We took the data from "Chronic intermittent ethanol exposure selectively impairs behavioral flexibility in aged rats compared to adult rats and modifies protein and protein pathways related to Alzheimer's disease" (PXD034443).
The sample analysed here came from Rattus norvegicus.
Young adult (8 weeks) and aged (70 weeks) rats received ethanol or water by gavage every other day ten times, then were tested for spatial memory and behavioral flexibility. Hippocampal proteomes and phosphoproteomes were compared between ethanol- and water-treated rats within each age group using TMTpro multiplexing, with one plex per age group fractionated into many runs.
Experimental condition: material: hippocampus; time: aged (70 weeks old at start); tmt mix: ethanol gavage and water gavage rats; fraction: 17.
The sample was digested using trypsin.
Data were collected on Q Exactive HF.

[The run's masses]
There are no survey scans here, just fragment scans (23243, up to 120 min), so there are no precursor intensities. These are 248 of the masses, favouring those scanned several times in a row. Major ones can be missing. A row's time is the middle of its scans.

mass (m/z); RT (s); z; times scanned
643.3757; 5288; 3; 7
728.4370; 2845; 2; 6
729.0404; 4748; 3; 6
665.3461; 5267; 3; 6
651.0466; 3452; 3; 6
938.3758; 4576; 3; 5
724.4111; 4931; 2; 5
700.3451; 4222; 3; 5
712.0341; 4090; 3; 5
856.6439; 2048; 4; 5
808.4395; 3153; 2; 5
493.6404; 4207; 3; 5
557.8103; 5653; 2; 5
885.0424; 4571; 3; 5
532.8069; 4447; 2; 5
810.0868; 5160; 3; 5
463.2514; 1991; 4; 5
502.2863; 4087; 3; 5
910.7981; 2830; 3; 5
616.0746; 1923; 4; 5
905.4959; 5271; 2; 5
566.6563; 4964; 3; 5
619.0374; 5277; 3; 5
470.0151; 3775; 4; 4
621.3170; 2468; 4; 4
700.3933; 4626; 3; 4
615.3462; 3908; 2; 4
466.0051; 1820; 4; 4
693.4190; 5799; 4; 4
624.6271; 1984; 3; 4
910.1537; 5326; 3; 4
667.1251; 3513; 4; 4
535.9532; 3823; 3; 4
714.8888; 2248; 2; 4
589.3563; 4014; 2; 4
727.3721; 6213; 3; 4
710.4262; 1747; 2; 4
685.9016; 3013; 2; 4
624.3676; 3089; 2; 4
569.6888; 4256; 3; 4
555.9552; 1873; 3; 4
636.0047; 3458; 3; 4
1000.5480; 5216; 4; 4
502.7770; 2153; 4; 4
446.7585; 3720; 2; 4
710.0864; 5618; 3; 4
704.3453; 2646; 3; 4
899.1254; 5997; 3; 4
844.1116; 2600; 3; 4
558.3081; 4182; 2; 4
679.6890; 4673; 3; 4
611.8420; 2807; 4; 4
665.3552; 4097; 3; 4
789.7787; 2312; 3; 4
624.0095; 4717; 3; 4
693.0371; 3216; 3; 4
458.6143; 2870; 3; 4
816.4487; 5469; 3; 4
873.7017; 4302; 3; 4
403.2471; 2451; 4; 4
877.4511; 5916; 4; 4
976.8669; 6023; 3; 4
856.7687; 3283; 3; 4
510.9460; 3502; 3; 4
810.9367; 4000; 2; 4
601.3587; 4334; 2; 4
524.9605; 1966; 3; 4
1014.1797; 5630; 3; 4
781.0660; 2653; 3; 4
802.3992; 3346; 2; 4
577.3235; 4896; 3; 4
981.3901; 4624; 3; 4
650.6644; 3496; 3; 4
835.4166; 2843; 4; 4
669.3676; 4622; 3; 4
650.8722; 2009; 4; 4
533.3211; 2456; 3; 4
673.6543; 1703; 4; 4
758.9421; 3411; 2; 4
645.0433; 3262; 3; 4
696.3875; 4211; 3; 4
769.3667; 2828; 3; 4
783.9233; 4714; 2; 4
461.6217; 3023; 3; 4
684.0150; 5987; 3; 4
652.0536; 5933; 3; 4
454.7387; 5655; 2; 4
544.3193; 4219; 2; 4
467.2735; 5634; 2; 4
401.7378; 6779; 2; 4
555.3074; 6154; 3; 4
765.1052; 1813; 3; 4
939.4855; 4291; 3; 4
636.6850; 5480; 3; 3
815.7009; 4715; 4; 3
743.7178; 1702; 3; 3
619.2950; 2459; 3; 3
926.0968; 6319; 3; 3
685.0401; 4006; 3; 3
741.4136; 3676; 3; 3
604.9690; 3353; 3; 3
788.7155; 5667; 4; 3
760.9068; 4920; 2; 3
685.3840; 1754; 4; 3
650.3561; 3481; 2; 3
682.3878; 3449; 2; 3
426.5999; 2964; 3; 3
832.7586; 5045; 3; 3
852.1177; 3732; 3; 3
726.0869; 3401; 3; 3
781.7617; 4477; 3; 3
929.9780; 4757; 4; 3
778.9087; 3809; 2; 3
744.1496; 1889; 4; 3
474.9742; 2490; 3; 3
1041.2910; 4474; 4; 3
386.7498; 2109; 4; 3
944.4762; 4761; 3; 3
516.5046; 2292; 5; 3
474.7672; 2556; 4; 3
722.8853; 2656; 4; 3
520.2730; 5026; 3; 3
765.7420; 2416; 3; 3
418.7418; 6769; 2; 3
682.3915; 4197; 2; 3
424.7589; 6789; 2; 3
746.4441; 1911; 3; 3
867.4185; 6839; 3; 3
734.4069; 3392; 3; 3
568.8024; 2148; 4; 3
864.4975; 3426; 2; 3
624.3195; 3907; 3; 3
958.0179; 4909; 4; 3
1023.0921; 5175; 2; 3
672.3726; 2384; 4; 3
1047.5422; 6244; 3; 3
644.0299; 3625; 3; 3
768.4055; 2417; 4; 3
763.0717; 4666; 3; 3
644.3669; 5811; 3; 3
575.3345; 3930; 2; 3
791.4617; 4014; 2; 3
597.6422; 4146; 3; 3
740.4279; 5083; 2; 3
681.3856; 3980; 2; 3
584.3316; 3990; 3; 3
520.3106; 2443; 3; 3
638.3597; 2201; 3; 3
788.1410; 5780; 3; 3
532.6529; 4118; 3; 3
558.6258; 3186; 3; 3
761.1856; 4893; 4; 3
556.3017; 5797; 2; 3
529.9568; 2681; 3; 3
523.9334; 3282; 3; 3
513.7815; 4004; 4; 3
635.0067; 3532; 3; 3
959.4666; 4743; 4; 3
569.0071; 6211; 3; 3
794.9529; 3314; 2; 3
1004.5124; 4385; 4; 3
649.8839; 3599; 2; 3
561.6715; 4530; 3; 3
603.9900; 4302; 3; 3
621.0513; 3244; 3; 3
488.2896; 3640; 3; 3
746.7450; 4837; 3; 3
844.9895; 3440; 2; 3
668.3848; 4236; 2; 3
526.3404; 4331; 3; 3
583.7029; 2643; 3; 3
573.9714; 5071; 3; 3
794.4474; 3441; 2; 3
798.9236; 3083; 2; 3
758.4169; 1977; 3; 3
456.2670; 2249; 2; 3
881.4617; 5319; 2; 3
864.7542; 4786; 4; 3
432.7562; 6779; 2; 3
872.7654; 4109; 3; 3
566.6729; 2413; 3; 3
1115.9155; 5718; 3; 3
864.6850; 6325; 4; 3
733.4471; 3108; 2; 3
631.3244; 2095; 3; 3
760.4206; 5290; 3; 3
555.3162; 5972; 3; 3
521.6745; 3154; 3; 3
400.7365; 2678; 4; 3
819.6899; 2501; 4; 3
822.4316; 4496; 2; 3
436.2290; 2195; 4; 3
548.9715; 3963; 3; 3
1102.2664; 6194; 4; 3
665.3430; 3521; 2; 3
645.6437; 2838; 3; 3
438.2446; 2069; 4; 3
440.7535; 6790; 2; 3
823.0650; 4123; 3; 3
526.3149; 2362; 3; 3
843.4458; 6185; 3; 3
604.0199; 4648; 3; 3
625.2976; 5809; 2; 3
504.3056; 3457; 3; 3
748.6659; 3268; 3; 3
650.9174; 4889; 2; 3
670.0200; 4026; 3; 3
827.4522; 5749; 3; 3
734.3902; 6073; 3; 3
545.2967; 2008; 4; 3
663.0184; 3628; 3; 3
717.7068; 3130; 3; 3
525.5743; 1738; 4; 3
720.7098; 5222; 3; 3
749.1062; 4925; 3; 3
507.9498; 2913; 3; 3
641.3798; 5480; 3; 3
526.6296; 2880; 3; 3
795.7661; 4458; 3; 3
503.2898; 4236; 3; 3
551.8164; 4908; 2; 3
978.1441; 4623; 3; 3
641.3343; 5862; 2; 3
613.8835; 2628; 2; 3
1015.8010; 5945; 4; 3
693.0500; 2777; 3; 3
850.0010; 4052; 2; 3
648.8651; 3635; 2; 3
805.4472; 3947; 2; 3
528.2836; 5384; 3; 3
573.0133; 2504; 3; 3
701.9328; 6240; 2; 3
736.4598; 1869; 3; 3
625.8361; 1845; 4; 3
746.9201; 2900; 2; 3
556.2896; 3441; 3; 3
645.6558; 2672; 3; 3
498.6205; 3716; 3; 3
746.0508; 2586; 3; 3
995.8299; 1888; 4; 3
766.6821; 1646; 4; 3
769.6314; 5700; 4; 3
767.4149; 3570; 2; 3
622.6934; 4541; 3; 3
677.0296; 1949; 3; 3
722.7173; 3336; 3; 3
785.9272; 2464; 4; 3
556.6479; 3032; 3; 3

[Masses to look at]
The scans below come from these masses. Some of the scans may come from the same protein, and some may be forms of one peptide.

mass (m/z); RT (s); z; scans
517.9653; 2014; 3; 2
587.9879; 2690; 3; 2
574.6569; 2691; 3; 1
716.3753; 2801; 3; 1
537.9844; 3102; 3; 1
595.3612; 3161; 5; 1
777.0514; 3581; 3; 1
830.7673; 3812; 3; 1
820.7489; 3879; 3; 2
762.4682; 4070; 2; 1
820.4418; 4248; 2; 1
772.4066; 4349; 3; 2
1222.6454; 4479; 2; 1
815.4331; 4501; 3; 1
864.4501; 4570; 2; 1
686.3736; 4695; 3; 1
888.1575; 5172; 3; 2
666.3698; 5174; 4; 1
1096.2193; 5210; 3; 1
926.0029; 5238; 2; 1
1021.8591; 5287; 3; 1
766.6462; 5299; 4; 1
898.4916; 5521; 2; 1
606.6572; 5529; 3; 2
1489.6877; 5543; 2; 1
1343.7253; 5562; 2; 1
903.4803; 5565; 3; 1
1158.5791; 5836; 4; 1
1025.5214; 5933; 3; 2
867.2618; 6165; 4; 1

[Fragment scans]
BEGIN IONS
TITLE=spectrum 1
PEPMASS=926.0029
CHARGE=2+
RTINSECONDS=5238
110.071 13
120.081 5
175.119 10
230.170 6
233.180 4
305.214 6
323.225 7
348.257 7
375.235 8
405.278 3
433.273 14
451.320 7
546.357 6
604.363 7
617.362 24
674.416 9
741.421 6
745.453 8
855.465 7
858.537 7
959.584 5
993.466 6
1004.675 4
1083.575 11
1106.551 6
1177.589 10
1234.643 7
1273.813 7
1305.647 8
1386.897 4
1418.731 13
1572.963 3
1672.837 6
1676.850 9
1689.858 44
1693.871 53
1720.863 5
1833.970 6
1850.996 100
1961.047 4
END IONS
Best candidate: (tmtpro)-QLQALTC(cam)DLESLR - very high
Assignments: 175.119 y1; 375.235 y3; 617.362 y5; 993.466 y8; 1106.551 y9; 1177.589 y10; 1305.647 y11; 1418.731 y12; 433.273 b1; 546.357 b2; 674.416 b3; 745.453 b4; 858.537 b5; 959.584 b6; 1234.643 b8; 405.278 a1; 1850.996 precursor; 305.214 whole tag

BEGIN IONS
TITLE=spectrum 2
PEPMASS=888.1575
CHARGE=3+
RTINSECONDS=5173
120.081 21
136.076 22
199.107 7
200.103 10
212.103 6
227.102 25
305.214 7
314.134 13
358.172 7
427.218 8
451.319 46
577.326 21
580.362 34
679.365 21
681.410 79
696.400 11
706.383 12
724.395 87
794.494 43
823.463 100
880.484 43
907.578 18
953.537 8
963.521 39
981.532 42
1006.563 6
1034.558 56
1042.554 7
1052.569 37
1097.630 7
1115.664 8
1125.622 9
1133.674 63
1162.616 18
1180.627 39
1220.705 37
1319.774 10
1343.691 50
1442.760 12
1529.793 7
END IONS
Best candidate: (tmtpro)-ANSFVGTAQYVSPELLTEK(tmtpro) - very high
Assignments: 451.319 y1; 580.362 y2; 681.410 y3; 794.494 y4; 907.578 y5; 1133.674 y7; 1220.705 y8; 1319.774 y9; 577.326 b3; 724.395 b4; 823.463 b5; 880.484 b6; 981.532 b7; 1052.569 b8; 1180.627 b9; 1343.691 b10; 1442.760 b11; 1529.793 b12; 1115.664 y7-H2O; 706.383 b4-H2O; 963.521 b7-H2O; 1034.558 b8-H2O; 1162.616 b9-H2O; 696.400 a4; 953.537 a7; 199.107 internal-PE-CO; 200.103 internal-AQ; 227.102 internal-PE; 314.134 internal-SPE; 358.172 internal-GTAQ; 427.218 internal-SPEL; 120.081 F immonium; 136.076 Y immonium; 305.214 whole tag

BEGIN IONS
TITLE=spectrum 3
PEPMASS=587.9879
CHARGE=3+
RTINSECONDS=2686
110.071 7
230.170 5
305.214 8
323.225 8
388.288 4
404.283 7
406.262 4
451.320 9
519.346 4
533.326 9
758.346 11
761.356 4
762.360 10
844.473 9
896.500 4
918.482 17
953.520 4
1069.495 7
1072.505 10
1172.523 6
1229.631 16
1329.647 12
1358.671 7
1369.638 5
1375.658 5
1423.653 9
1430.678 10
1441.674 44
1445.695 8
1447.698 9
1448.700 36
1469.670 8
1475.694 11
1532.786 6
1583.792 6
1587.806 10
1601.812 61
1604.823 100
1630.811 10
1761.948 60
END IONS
Best candidate: (tmtpro)-VEPVDASGTEK(tmtpro) and a sodium ion in place of a proton (+21.982 Da), position not fixed by the fragments - low
Assignments: 451.320 y1; 896.500 y6; 1229.631 y9; 1358.671 y10; 404.283 b1; 533.326 b2; 1761.948 precursor; 305.214 whole tag

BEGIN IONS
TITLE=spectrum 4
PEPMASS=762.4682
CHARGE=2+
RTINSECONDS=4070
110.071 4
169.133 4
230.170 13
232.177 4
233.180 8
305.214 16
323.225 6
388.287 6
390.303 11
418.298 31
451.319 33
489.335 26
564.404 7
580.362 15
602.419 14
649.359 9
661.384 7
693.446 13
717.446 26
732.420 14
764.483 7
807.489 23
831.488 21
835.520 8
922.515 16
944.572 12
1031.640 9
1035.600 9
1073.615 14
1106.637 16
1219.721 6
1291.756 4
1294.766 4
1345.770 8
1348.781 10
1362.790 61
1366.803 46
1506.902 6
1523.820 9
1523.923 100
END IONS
Best candidate: (tmtpro)-LAIDNLEK(tmtpro) - very high
Assignments: 451.319 y1; 580.362 y2; 693.446 y3; 807.489 y4; 922.515 y5; 1035.600 y6; 1106.637 y7; 418.298 b1; 489.335 b2; 602.419 b3; 717.446 b4; 831.488 b5; 944.572 b6; 1073.615 b7; 390.303 a1; 1523.923 precursor; 305.214 whole tag

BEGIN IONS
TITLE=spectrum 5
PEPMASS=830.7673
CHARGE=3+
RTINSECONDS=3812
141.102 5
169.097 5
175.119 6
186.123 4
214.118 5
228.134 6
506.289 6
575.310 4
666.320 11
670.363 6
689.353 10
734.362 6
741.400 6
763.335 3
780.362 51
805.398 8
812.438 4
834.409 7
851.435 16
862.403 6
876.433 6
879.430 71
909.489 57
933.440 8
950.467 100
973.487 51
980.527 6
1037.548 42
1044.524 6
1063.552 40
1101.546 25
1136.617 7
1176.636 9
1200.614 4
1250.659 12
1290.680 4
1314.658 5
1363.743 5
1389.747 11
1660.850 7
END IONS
Best candidate: (tmtpro)-SNC(cam)NVAIINVGAPAAGM(ox)NAAVR - very high
Assignments: 175.119 y1; 734.362 y7; 805.398 y8; 876.433 y9; 973.487 y10; 1044.524 y11; 1101.546 y12; 1200.614 y13; 1314.658 y14; 506.289 b2; 666.320 b3; 780.362 b4; 879.430 b5; 950.467 b6; 1063.552 b7; 1176.636 b8; 1290.680 b9; 1389.747 b10; 670.363 y7-CH4SO; 741.400 y8-CH4SO; 812.438 y9-CH4SO; 909.489 y10-CH4SO; 980.527 y11-CH4SO; 1037.548 y12-CH4SO; 1136.617 y13-CH4SO; 1250.659 y14-CH4SO; 1363.743 y15-CH4SO; 763.335 b4-NH3; 862.403 b5-NH3; 933.440 b6-NH3; 851.435 a5; 141.102 internal-AP-CO; 169.097 internal-AP; 186.123 internal-NV-CO; 214.118 internal-NV; 228.134 internal-IN

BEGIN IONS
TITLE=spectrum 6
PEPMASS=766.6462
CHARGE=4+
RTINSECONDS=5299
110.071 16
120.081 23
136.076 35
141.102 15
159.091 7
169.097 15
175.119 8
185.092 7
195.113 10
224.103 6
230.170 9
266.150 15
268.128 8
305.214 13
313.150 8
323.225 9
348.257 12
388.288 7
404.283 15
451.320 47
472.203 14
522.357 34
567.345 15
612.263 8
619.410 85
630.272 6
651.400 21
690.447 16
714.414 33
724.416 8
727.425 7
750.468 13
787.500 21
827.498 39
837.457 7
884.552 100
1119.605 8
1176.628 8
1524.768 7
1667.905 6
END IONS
Best candidate: (tmtpro)-VYFIYEGYQGM(ox)VDGGSNIVEAK(tmtpro) - very high
Assignments: 451.320 y1; 522.357 y2; 651.400 y3; 750.468 y4; 404.283 b1; 567.345 b2; 714.414 b3; 827.498 b4; 1119.605 b6; 1176.628 b7; 1524.768 b10; 120.081 F immonium; 136.076 Y immonium; 305.214 whole tag

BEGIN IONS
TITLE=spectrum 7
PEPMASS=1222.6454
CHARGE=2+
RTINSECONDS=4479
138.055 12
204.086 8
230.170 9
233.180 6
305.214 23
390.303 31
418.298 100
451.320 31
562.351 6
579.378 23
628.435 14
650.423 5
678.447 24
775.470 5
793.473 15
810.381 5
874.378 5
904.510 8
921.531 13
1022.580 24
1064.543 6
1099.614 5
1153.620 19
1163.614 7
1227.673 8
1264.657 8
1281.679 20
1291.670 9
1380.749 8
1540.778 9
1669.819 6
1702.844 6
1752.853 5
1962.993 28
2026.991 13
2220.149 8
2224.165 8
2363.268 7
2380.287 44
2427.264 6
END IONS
Best candidate: (tmtpro)-LPLM(ox)EC(cam)VQMTQDVQK(tmtpro) - very high
Assignments: 451.320 y1; 579.378 y2; 678.447 y3; 793.473 y4; 921.531 y5; 1022.580 y6; 1153.620 y7; 1281.679 y8; 1380.749 y9; 1540.778 y10; 1669.819 y11; 2026.991 y14; 418.298 b1; 628.435 b3; 775.470 b4; 904.510 b5; 1064.543 b6; 1163.614 b7; 1291.670 b8; 562.351 y2-NH3; 1264.657 y8-NH3; 1752.853 y12-CH4SO; 1962.993 y14-CH4SO; 1099.614 b7-CH4SO; 1227.673 b8-CH4SO; 1702.844 b12-CH4SO; 390.303 a1; 305.214 whole tag

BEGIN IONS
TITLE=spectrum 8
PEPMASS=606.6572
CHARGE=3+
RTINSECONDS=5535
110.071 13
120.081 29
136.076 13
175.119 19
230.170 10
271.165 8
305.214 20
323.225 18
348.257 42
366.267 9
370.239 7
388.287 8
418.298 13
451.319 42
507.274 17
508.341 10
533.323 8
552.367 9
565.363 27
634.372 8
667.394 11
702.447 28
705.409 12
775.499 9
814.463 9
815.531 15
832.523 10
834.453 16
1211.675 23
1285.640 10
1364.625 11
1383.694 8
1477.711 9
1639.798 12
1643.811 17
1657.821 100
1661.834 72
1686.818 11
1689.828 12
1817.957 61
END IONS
Best candidate: none found

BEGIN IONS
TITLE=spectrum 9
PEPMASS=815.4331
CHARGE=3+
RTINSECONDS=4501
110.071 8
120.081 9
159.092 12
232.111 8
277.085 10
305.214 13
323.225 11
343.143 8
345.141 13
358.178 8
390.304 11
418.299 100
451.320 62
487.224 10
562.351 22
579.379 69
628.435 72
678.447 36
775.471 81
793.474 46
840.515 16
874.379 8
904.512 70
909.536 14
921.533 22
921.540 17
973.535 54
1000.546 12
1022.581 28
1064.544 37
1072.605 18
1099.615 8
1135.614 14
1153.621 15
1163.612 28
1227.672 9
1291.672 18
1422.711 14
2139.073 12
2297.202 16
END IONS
Same neutral mass as scan 7, at another charge and at about the same time. The peaks in common include scan 7's b8, y1, y2, y3, y4, y5, y6 and y7.
Best candidate: (tmtpro)-LPLM(ox)EC(cam)VQMTQDVQK(tmtpro) - very high
Assignments: 451.320 y1; 579.379 y2; 678.447 y3; 793.474 y4; 921.533 y5; 1022.581 y6; 1153.621 y7; 418.299 b1; 628.435 b3; 775.471 b4; 904.512 b5; 1064.544 b6; 1163.612 b7; 1291.672 b8; 1422.711 b9; 562.351 y2-NH3; 1135.614 y7-H2O; 840.515 b5-CH4SO; 1000.546 b6-CH4SO; 1099.615 b7-CH4SO; 1227.672 b8-CH4SO; 390.304 a1; 277.085 internal-M(ox)E; 345.141 internal-TQD; 358.178 internal-PLM(ox); 487.224 internal-PLM(ox)E; 305.214 whole tag

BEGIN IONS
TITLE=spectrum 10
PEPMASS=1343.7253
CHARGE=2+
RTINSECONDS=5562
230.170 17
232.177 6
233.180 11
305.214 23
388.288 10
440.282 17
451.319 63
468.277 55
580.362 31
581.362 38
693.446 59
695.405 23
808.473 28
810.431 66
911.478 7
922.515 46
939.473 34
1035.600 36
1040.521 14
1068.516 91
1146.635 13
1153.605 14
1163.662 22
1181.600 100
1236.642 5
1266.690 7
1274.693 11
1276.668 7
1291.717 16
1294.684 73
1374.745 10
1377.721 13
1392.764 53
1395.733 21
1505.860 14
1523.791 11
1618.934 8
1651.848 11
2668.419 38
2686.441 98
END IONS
Best candidate: (tmtpro)-YLNDEELITQQLNDLEK(tmtpro) - very high
Assignments: 451.319 y1; 580.362 y2; 693.446 y3; 808.473 y4; 922.515 y5; 1035.600 y6; 1163.662 y7; 1291.717 y8; 1392.764 y9; 1505.860 y10; 1618.934 y11; 468.277 b1; 581.362 b2; 695.405 b3; 810.431 b4; 939.473 b5; 1068.516 b6; 1181.600 b7; 1294.684 b8; 1395.733 b9; 1523.791 b10; 1651.848 b11; 1146.635 y7-NH3; 1274.693 y8-NH3; 1374.745 y9-H2O; 1276.668 b8-H2O; 1377.721 b9-H2O; 440.282 a1; 911.478 a5; 1040.521 a6; 1153.605 a7; 1266.690 a8; 2686.441 precursor; 305.214 whole tag

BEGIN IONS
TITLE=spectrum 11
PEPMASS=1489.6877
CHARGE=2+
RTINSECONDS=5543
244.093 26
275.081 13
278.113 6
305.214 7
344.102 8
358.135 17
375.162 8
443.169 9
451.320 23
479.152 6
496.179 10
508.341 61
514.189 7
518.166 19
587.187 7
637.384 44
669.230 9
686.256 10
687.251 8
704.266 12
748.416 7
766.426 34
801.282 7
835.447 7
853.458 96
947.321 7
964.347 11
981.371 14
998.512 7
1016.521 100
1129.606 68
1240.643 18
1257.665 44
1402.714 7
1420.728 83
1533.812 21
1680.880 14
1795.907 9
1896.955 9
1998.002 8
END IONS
Best candidate: NENC(cam)SVNYTTDFIYQLYSEEGK(tmtpro) - very high
Assignments: 451.320 y1; 508.341 y2; 637.384 y3; 766.426 y4; 853.458 y5; 1016.521 y6; 1129.606 y7; 1257.665 y8; 1420.728 y9; 1533.812 y10; 1680.880 y11; 1795.907 y12; 1896.955 y13; 1998.002 y14; 244.093 b2; 358.135 b3; 518.166 b4; 704.266 b6; 981.371 b8; 748.416 y4-H2O; 835.447 y5-H2O; 998.512 y6-H2O; 1240.643 y8-NH3; 1402.714 y9-H2O; 587.187 b5-H2O; 686.256 b6-H2O; 801.282 b7-NH3; 964.347 b8-NH3; 275.081 internal-NC(cam); 278.113 internal-NY; 305.214 whole tag

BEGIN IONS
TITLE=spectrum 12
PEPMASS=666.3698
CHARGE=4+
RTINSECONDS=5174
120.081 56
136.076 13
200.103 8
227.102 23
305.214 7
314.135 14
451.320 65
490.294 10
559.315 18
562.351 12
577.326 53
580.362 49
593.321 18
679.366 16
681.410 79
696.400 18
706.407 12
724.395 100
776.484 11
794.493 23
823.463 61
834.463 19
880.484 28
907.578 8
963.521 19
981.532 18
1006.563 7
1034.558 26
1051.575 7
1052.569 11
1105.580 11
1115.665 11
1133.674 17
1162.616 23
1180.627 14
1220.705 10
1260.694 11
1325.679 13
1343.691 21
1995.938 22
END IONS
The same neutral mass as scan 2, in a different charge state and at about the same time. Shared peaks include scan 2's b10, y1, y2, y3, y4, y5, y7 and y8.
Best candidate: (tmtpro)-ANSFVGTAQYVSPELLTEK(tmtpro) - very high
Assignments: 451.320 y1; 580.362 y2; 681.410 y3; 794.493 y4; 907.578 y5; 1133.674 y7; 1220.705 y8; 490.294 b2; 577.326 b3; 724.395 b4; 823.463 b5; 880.484 b6; 981.532 b7; 1052.569 b8; 1180.627 b9; 1343.691 b10; 562.351 y2-H2O; 776.484 y4-H2O; 1115.665 y7-H2O; 559.315 b3-H2O; 963.521 b7-H2O; 1034.558 b8-H2O; 1162.616 b9-H2O; 1325.679 b10-H2O; 696.400 a4; 200.103 internal-AQ; 227.102 internal-PE; 314.135 internal-SPE; 120.081 F immonium; 136.076 Y immonium; 305.214 whole tag

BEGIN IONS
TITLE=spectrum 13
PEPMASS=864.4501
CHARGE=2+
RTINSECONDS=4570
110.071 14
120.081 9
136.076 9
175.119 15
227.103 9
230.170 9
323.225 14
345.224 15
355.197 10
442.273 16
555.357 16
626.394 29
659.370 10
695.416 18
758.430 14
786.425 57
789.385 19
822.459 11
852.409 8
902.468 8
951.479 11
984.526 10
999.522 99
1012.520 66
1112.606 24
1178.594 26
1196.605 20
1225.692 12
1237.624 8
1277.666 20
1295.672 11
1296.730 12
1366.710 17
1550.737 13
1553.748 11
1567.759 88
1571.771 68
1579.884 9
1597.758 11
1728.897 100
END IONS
Best candidate: (tmtpro)-GEMETVFVENLR - high
Assignments: 175.119 y1; 1237.624 y10; 852.409 b5; 951.479 b6; 120.081 F immonium

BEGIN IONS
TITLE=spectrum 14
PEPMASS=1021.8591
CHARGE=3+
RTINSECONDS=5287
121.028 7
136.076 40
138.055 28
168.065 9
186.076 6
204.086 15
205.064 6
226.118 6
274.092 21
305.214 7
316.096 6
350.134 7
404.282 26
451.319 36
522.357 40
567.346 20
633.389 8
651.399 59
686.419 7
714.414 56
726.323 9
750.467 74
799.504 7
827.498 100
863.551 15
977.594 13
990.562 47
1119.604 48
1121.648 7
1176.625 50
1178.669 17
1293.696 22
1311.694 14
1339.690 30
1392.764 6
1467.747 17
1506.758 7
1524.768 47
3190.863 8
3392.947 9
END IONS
The same neutral mass as scan 6, at another charge and at about the same time. Recurring here: that scan's b4, b6, b7, b10, y1, y2, y3 and y4.
Best candidate: (tmtpro)-VYFIYEGYQGM(ox)VDGGSNIVEAK(tmtpro) - very high
Assignments: 451.319 y1; 522.357 y2; 651.399 y3; 750.467 y4; 863.551 y5; 977.594 y6; 1121.648 y8; 1178.669 y9; 1293.696 y10; 1392.764 y11; 404.282 b1; 567.346 b2; 714.414 b3; 827.498 b4; 990.562 b5; 1119.604 b6; 1176.625 b7; 1339.690 b8; 1467.747 b9; 1524.768 b10; 633.389 y3-H2O; 1506.758 b10-H2O; 686.419 a3; 799.504 a4; 1311.694 a8; 205.064 internal-GM(ox); 350.134 internal-YEG; 136.076 Y immonium; 305.214 whole tag

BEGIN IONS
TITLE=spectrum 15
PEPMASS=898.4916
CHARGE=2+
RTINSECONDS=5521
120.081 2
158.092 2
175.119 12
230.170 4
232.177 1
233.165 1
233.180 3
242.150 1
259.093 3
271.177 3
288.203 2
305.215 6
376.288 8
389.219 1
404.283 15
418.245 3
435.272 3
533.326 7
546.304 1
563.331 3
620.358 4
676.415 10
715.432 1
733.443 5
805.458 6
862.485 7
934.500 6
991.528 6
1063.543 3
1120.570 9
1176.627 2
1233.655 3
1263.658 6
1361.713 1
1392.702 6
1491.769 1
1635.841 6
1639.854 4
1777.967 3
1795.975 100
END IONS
Best candidate: (tmtpro)-VESLEEEIQFLR - very high
Assignments: 175.119 y1; 288.203 y2; 435.272 y3; 563.331 y4; 676.415 y5; 805.458 y6; 934.500 y7; 1063.543 y8; 1176.627 y9; 1263.658 y10; 1392.702 y11; 404.283 b1; 533.326 b2; 620.358 b3; 733.443 b4; 862.485 b5; 991.528 b6; 1120.570 b7; 1233.655 b8; 1361.713 b9; 158.092 y1-NH3; 271.177 y2-NH3; 418.245 y3-NH3; 546.304 y4-NH3; 715.432 b4-H2O; 376.288 a1; 1795.975 precursor; 242.150 internal-IQ; 259.093 internal-EE; 389.219 internal-IQF; 120.081 F immonium; 305.215 whole tag

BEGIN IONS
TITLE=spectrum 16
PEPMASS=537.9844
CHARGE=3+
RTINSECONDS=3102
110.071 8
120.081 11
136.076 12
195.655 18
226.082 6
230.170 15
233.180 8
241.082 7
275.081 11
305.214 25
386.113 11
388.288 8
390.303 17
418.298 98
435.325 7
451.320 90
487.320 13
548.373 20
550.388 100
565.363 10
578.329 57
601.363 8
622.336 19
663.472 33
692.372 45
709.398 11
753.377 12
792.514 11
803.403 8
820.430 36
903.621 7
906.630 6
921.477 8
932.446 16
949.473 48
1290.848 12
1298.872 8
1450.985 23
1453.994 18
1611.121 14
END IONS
Best candidate: (tmtpro)-IC(cam)NQEIVK(tmtpro) - very high
Assignments: 451.320 y1; 550.388 y2; 663.472 y3; 792.514 y4; 418.298 b1; 578.329 b2; 692.372 b3; 820.430 b4; 949.473 b5; 803.403 b4-NH3; 932.446 b5-NH3; 390.303 a1; 921.477 a5; 275.081 internal-C(cam)N; 305.214 whole tag

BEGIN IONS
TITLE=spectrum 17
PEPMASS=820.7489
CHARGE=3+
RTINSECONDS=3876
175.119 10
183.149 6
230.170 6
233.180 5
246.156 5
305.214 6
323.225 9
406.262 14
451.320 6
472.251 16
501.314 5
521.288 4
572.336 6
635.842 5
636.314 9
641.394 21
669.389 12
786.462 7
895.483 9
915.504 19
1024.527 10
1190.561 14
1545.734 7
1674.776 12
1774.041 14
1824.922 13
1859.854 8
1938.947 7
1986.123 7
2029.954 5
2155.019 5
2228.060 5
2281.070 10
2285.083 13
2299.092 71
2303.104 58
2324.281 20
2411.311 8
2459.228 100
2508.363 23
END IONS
Best candidate: (tmtpro)-TDDSK(tmtpro)DC(cam)DEWVAAIAR - very high
Assignments: 175.119 y1; 246.156 y2; 501.314 y5; 786.462 y7; 915.504 y8; 1190.561 y10; 1824.922 y13; 406.262 b1; 521.288 b2; 636.314 b3; 635.842 b6++; 1545.734 b8; 1674.776 b9; 305.214 whole tag

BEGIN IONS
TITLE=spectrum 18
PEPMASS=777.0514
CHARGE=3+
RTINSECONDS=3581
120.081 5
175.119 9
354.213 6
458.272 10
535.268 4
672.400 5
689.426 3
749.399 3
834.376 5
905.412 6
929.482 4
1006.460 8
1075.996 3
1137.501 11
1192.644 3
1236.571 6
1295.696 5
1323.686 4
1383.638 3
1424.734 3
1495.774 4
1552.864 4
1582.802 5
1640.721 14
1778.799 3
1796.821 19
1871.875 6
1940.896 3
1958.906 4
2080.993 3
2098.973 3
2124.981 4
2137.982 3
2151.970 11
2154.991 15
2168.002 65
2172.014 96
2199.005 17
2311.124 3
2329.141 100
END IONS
Best candidate: (tmtpro)-LDRPC(cam)FVMTASC(cam)ESPVR - very high
Assignments: 175.119 y1; 458.272 y4; 834.376 y7; 905.412 y8; 1006.460 y9; 1137.501 y10; 1236.571 y11; 1383.638 y12; 1640.721 y14; 1796.821 y15; 689.426 b3; 1192.644 b7; 1323.686 b8; 1424.734 b9; 1495.774 b10; 1582.802 b11; 1871.875 b13; 1958.906 b14; 354.213 y3-NH3; 1778.799 y15-H2O; 672.400 b3-NH3; 929.482 b5-NH3; 1940.896 b14-H2O; 2137.982 b16-NH3; 1295.696 a8; 2329.141 precursor; 120.081 F immonium

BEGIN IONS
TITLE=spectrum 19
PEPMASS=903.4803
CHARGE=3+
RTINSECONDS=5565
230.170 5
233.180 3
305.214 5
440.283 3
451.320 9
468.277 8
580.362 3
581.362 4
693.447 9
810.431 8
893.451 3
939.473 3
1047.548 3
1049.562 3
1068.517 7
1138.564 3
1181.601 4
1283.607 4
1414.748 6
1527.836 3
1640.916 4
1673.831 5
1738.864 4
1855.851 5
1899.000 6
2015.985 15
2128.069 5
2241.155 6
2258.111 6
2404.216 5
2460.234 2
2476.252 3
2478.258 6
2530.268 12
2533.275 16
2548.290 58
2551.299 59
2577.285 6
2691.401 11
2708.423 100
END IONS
Against scan 10, the neutral mass is about 21.98 Da heavier. Recurring here: that scan's b2, b4, b5, b6, b7, y1, y2 and y3. Shifted by that mass: that scan's y9 to 1414.748, y10 to 1527.836, y11 to 1640.916.
Best candidate: (tmtpro)-YLNDEELITQQLNDLEK(tmtpro) and a sodium ion in place of a proton (+21.982 Da), position not fixed by the fragments - high
Assignments: 451.320 y1; 580.362 y2; 693.447 y3; 1414.748 y9; 1527.836 y10; 1640.916 y11; 1899.000 y13; 2128.069 y15; 2241.155 y16; 468.277 b1; 581.362 b2; 810.431 b4; 939.473 b5; 1068.517 b6; 1181.601 b7; 2015.985 b14; 2258.111 b16; 440.283 a1; 2708.423 precursor; 305.214 whole tag

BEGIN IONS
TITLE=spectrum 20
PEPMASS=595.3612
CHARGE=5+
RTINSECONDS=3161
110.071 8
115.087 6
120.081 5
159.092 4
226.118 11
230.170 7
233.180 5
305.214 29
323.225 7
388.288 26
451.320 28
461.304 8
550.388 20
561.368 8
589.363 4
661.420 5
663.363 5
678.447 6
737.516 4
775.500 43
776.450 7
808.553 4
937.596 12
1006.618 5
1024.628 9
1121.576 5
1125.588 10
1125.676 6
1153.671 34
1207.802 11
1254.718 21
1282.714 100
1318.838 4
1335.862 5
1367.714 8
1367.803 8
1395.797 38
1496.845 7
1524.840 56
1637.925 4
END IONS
Best candidate: (tmtpro)-K(tmtpro)AESEELEIQK(tmtpro)PQVK(tmtpro) - very high
Assignments: 451.320 y1; 550.388 y2; 678.447 y3; 775.500 y4; 1207.802 y5; 1335.862 y6; 737.516 b1; 808.553 b2; 937.596 b3; 1024.628 b4; 1153.671 b5; 1282.714 b6; 1395.797 b7; 1524.840 b8; 1637.925 b9; 661.420 y3-NH3; 1318.838 y6-NH3; 1006.618 b4-H2O; 1125.676 a5; 1254.718 a6; 1367.803 a7; 1496.845 a8; 226.118 internal-PQ; 561.368 internal-QK(tmtpro); 305.214 whole tag

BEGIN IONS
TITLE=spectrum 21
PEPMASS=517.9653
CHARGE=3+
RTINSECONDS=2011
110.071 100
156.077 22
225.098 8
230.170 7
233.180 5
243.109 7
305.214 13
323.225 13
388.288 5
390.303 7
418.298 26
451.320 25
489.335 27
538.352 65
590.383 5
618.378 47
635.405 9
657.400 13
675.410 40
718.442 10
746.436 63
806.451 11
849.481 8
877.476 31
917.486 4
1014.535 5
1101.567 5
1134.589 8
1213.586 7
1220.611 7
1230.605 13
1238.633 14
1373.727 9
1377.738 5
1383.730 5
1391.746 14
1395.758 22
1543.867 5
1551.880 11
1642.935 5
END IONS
Best candidate: (tmtpro)-IAEQMHSK(tmtpro) - very high
Assignments: 451.320 y1; 538.352 y2; 675.410 y3; 806.451 y4; 1134.589 y7; 418.298 b1; 489.335 b2; 618.378 b3; 746.436 b4; 877.476 b5; 1014.535 b6; 1101.567 b7; 657.400 y3-H2O; 917.486 y5-NH3; 390.303 a1; 590.383 a3; 718.442 a4; 849.481 a5; 1551.880 precursor; 225.098 internal-HS; 110.071 H immonium; 305.214 whole tag

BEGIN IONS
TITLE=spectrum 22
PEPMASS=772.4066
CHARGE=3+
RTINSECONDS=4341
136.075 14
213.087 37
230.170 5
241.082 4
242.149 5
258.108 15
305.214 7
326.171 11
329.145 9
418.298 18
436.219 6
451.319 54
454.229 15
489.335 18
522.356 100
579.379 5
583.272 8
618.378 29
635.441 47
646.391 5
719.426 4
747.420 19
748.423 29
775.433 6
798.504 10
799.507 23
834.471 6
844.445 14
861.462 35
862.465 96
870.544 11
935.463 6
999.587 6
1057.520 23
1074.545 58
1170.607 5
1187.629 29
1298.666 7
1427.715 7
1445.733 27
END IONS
Against scan 7, the neutral mass is about 129.08 Da lighter. The peaks in common include scan 7's y1 and y2. Shifted by that mass: scan 7's b4 to 646.391 (b3 here), b5 to 775.433 (b4 here), b6 to 935.463 (b5 here).
Best candidate: (tmtpro)-PLMEC(cam)VQMTQDVQK(tmtpro) - moderate
Assignments: 451.319 y1; 579.379 y2; 646.391 b3; 775.433 b4; 935.463 b5; 305.214 whole tag

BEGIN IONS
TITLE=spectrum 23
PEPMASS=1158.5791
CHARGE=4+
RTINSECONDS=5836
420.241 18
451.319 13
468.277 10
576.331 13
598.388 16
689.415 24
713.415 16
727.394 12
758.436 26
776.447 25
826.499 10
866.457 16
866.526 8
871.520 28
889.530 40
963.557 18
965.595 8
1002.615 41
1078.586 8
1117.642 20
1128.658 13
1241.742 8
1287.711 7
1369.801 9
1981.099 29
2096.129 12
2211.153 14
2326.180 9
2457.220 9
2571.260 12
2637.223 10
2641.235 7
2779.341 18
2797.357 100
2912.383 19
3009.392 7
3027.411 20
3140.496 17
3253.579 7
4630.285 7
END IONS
Best candidate: (tmtpro)-N(deam)GVISLIDC(cam)TLLDDPENMDDDGK(tmtpro)GQEVDHLDFK(tmtpro) - very high
Assignments: 451.319 y1; 598.388 y2; 713.415 y3; 826.499 y4; 963.557 y5; 1078.586 y6; 1981.099 y12; 2096.129 y13; 2211.153 y14; 2326.180 y15; 2457.220 y16; 2571.260 y17; 2797.357 y19; 2912.383 y20; 3027.411 y21; 3253.579 y23; 420.241 b1; 576.331 b3; 689.415 b4; 776.447 b5; 889.530 b6; 1002.615 b7; 1117.642 b8; 2779.341 y19-H2O; 3009.392 y21-H2O; 758.436 b5-H2O; 871.520 b6-H2O

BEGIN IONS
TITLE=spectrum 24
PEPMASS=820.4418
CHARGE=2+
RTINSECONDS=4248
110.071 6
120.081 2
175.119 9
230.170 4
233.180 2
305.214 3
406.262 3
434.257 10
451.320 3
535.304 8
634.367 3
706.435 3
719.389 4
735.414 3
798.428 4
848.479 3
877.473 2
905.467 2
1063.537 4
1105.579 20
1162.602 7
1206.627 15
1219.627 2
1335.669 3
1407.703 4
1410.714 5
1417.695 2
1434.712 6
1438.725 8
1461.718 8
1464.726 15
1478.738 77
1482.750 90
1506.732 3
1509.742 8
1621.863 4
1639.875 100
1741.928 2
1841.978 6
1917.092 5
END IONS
Best candidate: (tmtpro)-ETPSWTGVGFVR - very high
Assignments: 175.119 y1; 634.367 y6; 735.414 y7; 1105.579 y10; 1206.627 y11; 434.257 b1; 535.304 b2; 719.389 b4; 905.467 b5; 1063.537 b7; 1162.602 b8; 1219.627 b9; 406.262 a1; 877.473 a5; 1639.875 precursor; 120.081 F immonium; 305.214 whole tag

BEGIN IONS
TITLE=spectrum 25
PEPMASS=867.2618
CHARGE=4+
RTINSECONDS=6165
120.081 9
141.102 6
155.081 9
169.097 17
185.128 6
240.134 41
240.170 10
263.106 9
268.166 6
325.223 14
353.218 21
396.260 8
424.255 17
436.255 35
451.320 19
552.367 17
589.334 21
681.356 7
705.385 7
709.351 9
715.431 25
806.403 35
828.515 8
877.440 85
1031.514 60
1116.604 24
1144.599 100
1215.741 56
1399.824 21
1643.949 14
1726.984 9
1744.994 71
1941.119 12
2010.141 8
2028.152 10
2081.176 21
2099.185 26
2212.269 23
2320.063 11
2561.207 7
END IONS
Best candidate: (tmtpro)-AM(ox)IFK(tmtpro)PSPFTPVSALLLAEIYTK(tmtpro) - very high
Assignments: 451.320 y1; 552.367 y2; 715.431 y3; 828.515 y4; 1215.741 b5; 1399.824 b7; 1643.949 b9; 1744.994 b10; 1941.119 b12; 2028.152 b13; 2099.185 b14; 2212.269 b15; 1726.984 b10-H2O; 2010.141 b13-H2O; 2081.176 b14-H2O; 120.081 F immonium

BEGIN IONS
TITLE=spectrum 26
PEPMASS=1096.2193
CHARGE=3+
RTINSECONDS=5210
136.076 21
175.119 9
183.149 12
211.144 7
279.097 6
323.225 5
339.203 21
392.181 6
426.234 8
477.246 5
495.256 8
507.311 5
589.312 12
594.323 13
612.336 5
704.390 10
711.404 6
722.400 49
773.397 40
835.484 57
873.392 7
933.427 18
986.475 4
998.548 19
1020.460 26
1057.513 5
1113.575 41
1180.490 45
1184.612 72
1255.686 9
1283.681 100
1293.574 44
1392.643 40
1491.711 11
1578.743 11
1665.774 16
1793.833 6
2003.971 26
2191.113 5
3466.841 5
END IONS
Best candidate: (tmtpro)-TTSQLYDAVPIQSSVVLC(cam)SC(cam)PSPSMVR - very high
Assignments: 175.119 y1; 589.312 y5; 773.397 y7; 933.427 y8; 1020.460 y9; 1180.490 y10; 1293.574 y11; 1392.643 y12; 1491.711 y13; 1578.743 y14; 1665.774 y15; 1793.833 y16; 2003.971 y18; 507.311 b2; 722.400 b4; 835.484 b5; 998.548 b6; 1113.575 b7; 1184.612 b8; 1283.681 b9; 704.390 b4-H2O; 1255.686 a9; 183.149 internal-PI-CO; 211.144 internal-PI; 279.097 internal-YD; 339.203 internal-PIQ; 392.181 internal-LYD; 426.234 internal-PIQS; 612.336 internal-PIQSSV; 136.076 Y immonium

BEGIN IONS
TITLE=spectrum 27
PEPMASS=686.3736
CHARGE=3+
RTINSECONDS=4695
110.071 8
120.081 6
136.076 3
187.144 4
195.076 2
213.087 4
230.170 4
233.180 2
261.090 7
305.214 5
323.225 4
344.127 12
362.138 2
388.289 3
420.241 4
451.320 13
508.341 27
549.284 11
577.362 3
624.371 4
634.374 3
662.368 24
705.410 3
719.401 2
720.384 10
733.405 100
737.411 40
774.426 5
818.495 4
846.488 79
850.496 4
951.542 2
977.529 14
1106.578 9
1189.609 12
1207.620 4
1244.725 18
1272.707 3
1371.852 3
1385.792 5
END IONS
Best candidate: (tmtpro)-DEIAIMETINN(deam)GK(tmtpro) - high / (tmtpro)-DEIAIMETIN(deam)NGK(tmtpro) - very low
The doubt is over which residue is modified.
Assignments (best match): 451.320 y1; 508.341 y2; 737.411 y4; 850.496 y5; 951.542 y6; 420.241 b1; 549.284 b2; 662.368 b3; 733.405 b4; 846.488 b5; 977.529 b6; 1106.578 b7; 1207.620 b8; 719.401 y4-H2O; 720.384 y4-NH3; 1189.609 b8-H2O; 634.374 a3; 705.410 a4; 818.495 a5; 261.090 internal-ME; 344.127 internal-MET-H2O; 362.138 internal-MET; 305.214 whole tag

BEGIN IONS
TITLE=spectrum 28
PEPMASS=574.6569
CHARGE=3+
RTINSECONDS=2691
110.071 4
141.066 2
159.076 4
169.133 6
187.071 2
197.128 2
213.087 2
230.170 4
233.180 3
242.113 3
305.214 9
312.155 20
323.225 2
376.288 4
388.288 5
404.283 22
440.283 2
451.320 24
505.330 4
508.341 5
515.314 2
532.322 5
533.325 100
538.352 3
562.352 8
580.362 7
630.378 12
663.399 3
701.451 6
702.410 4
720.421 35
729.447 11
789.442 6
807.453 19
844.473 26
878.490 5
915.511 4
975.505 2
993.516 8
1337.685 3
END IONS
Best candidate: (tmtpro)-VEPVDASGT(-h2o)EK(tmtpro) - high
Assignments: 451.320 y1; 580.362 y2; 663.399 y3; 720.421 y4; 807.453 y5; 878.490 y6; 993.516 y7; 404.283 b1; 533.325 b2; 630.378 b3; 729.447 b4; 844.473 b5; 915.511 b6; 562.352 y2-H2O; 702.410 y4-H2O; 789.442 y5-H2O; 975.505 y7-H2O; 515.314 b2-H2O; 376.288 a1; 505.330 a2; 701.451 a4; 141.066 internal-GT(-h2o); 159.076 internal-AS; 169.133 internal-PV-CO; 187.071 internal-DA; 197.128 internal-PV; 213.087 internal-T(-h2o)E; 312.155 internal-PVD; 305.214 whole tag

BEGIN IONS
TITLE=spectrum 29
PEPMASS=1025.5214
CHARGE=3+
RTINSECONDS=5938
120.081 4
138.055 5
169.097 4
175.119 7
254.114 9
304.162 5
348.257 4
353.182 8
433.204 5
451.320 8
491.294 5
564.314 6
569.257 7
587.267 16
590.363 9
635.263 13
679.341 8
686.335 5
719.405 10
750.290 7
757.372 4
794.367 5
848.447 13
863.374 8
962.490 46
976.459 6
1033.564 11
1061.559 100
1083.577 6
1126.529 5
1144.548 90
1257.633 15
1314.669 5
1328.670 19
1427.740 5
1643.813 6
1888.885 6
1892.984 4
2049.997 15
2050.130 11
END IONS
Best candidate: (tmtpro)-WVEENVPSSVTDVALPALLDSDEER - very high
Assignments: 175.119 y1; 304.162 y2; 433.204 y3; 635.263 y5; 750.290 y6; 863.374 y7; 976.459 y8; 1144.548 y10; 1257.633 y11; 1328.670 y12; 1427.740 y13; 1643.813 y15; 491.294 b1; 590.363 b2; 719.405 b3; 848.447 b4; 962.490 b5; 1061.559 b6; 1126.529 y10-H2O; 1314.669 b9-H2O; 1033.564 a6; 169.097 internal-PA; 587.267 internal-PSSVTD

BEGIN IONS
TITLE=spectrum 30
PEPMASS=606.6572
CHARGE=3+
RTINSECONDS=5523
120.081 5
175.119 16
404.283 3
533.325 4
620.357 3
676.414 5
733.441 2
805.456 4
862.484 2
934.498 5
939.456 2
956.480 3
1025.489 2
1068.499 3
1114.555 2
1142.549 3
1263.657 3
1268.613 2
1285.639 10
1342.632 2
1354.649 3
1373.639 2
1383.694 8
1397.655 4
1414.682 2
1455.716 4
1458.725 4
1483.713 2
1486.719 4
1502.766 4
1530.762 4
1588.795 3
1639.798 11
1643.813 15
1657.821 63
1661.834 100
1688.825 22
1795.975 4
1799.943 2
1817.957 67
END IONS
Against scan 15, this peptide measures about 21.98 Da heavier. Recurring here: that scan's b1, b2, b3, b4, b5, y1, y5 and y6. Shifted by that mass: that scan's b7 to 1142.549, b9 to 1383.694, y7 to 956.480, y10 to 1285.639, y11 to 1414.682.
Best candidate: (tmtpro)-VESLEEEIQFLR with a sodium ion in place of a proton (+21.982 Da) (unlocalised) - high
Assignments: 175.119 y1; 676.414 y5; 805.456 y6; 956.480 y7; 1285.639 y10; 1414.682 y11; 404.283 b1; 533.325 b2; 620.357 b3; 733.441 b4; 862.484 b5; 1142.549 b7; 1383.694 b9; 1530.762 b10; 939.456 y7-NH3; 1068.499 y8-NH3; 1268.613 y10-NH3; 1397.655 y11-NH3; 1114.555 a7; 1502.766 a10; 1817.957 precursor; 120.081 F immonium

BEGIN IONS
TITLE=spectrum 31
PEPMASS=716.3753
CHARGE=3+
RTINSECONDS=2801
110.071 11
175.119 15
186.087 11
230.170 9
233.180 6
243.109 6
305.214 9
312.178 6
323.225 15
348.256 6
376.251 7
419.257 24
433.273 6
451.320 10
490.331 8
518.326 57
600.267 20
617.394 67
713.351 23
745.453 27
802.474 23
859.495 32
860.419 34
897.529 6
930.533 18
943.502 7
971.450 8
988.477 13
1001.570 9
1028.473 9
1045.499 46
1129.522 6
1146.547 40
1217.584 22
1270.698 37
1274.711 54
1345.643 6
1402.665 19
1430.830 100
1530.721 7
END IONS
Best candidate: (tmtpro)-NVVQGGAATGQFLC(cam)QHR - very high
Assignments: 175.119 y1; 312.178 y2; 600.267 y4; 713.351 y5; 860.419 y6; 988.477 y7; 1045.499 y8; 1146.547 y9; 1217.584 y10; 1345.643 y12; 1402.665 y13; 1530.721 y14; 419.257 b1; 518.326 b2; 617.394 b3; 745.453 b4; 802.474 b5; 859.495 b6; 930.533 b7; 1001.570 b8; 971.450 y7-NH3; 1028.473 y8-NH3; 1129.522 y9-NH3; 490.331 a2; 186.087 internal-QG; 243.109 internal-QGG; 110.071 H immonium; 305.214 whole tag

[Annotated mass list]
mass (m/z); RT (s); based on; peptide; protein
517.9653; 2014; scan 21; (tmtpro)-IAEQMHSK(tmtpro); Pfkp
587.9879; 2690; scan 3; (tmtpro)-VEPVDASGTEK(tmtpro) and a sodium ion in place of a proton (+21.982 Da), position not fixed by the fragments (only a guess); Aldh9a1, if the peptide is right
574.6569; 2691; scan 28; (tmtpro)-VEPVDASGT(-h2o)EK(tmtpro); Aldh9a1
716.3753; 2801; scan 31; (tmtpro)-NVVQGGAATGQFLC(cam)QHR; Aldh9a1
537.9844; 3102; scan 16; (tmtpro)-IC(cam)NQEIVK(tmtpro); Bnip1
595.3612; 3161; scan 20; (tmtpro)-K(tmtpro)AESEELEIQK(tmtpro)PQVK(tmtpro); Srcin1
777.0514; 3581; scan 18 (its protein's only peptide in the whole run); (tmtpro)-LDRPC(cam)FVMTASC(cam)ESPVR; Trappc14 (rests on one peptide)
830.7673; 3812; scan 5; (tmtpro)-SNC(cam)NVAIINVGAPAAGM(ox)NAAVR; Pfkp
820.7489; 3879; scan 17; (tmtpro)-TDDSK(tmtpro)DC(cam)DEWVAAIAR; Rasgrf1
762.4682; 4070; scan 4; (tmtpro)-LAIDNLEK(tmtpro); Bnip1
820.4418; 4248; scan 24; (tmtpro)-ETPSWTGVGFVR; Lamb2
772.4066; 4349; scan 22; (tmtpro)-PLMEC(cam)VQMTQDVQK(tmtpro) (uncertain); Pfkp, if the peptide is right
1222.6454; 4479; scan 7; (tmtpro)-LPLM(ox)EC(cam)VQMTQDVQK(tmtpro); Pfkp
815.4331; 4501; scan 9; (tmtpro)-LPLM(ox)EC(cam)VQMTQDVQK(tmtpro); Pfkp
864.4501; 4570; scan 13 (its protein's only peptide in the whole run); (tmtpro)-GEMETVFVENLR; Hyi (rests on one peptide)
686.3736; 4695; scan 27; (tmtpro)-DEIAIMETINN(deam)GK(tmtpro) (site uncertain); Aldh9a1
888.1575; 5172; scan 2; (tmtpro)-ANSFVGTAQYVSPELLTEK(tmtpro); Pdpk1
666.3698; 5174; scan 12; (tmtpro)-ANSFVGTAQYVSPELLTEK(tmtpro); Pdpk1
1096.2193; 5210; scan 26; (tmtpro)-TTSQLYDAVPIQSSVVLC(cam)SC(cam)PSPSMVR; Pdpk1
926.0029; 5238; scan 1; (tmtpro)-QLQALTC(cam)DLESLR; Gfap
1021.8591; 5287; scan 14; (tmtpro)-VYFIYEGYQGM(ox)VDGGSNIVEAK(tmtpro); Pfkp
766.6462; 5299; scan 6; (tmtpro)-VYFIYEGYQGM(ox)VDGGSNIVEAK(tmtpro); Pfkp
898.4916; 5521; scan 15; (tmtpro)-VESLEEEIQFLR; Gfap
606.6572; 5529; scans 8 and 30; (tmtpro)-VESLEEEIQFLR + a sodium ion in place of a proton (+21.982 Da) (site open); Gfap
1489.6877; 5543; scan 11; NENC(cam)SVNYTTDFIYQLYSEEGK(tmtpro); Pfkp
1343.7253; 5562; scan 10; (tmtpro)-YLNDEELITQQLNDLEK(tmtpro); Srcin1
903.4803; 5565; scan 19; (tmtpro)-YLNDEELITQQLNDLEK(tmtpro) and a sodium ion in place of a proton (+21.982 Da), position not fixed by the fragments; Srcin1
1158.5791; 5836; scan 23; (tmtpro)-N(deam)GVISLIDC(cam)TLLDDPENMDDDGK(tmtpro)GQEVDHLDFK(tmtpro); Rasgrf1
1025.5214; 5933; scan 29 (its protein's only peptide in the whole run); (tmtpro)-WVEENVPSSVTDVALPALLDSDEER; Tmem87a (rests on one peptide)
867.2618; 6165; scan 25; (tmtpro)-AM(ox)IFK(tmtpro)PSPFTPVSALLLAEIYTK(tmtpro); Aldh9a1

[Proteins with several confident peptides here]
- Scans 1, 15 and 30: 2 peptides of Glial fibrillary acidic protein (Gfap, P47819). These scans cover residues 188-199 and 286-298 of its 430 residues.
- Scans 2, 12 and 26: 2 peptides of 3-phosphoinositide-dependent protein kinase 1 (Pdpk1, O55173). These scans cover residues 4-30 and 242-260 of its 559 residues.
- Scans 4 and 16: 2 peptides of Vesicle transport protein SEC20 (Bnip1, Q8VHI8). These scans cover residues 11-18 and 104-111 of its 228 residues.
- Scans 5, 6, 7, 9, 11, 14 and 21: 5 peptides of ATP-dependent 6-phosphofructokinase, platelet type (Pfkp, P47860). These scans cover residues 57-78, 355-369, 409-430, 491-498 and 638-659 of its 788 residues. Scan 22 may belong here too.
- Scans 10, 19 and 20: 2 peptides of SRC kinase signaling inhibitor 1 (Srcin1, Q9QXY2). These scans cover residues 756-772 and 1074-1088 of its 1197 residues.
- Scans 17 and 23: 2 peptides of Ras-specific guanine nucleotide-releasing factor 1 (Rasgrf1, P28818). These scans cover residues 111-126 and 515-547 of its 1244 residues.
- Scans 25, 27, 28 and 31: 4 peptides of 4-trimethylaminobutyraldehyde dehydrogenase (Aldh9a1, Q9JLJ3). These scans cover residues 20-30, 89-101, 176-198 and 207-223 of its 494 residues. Scan 3 may belong here too.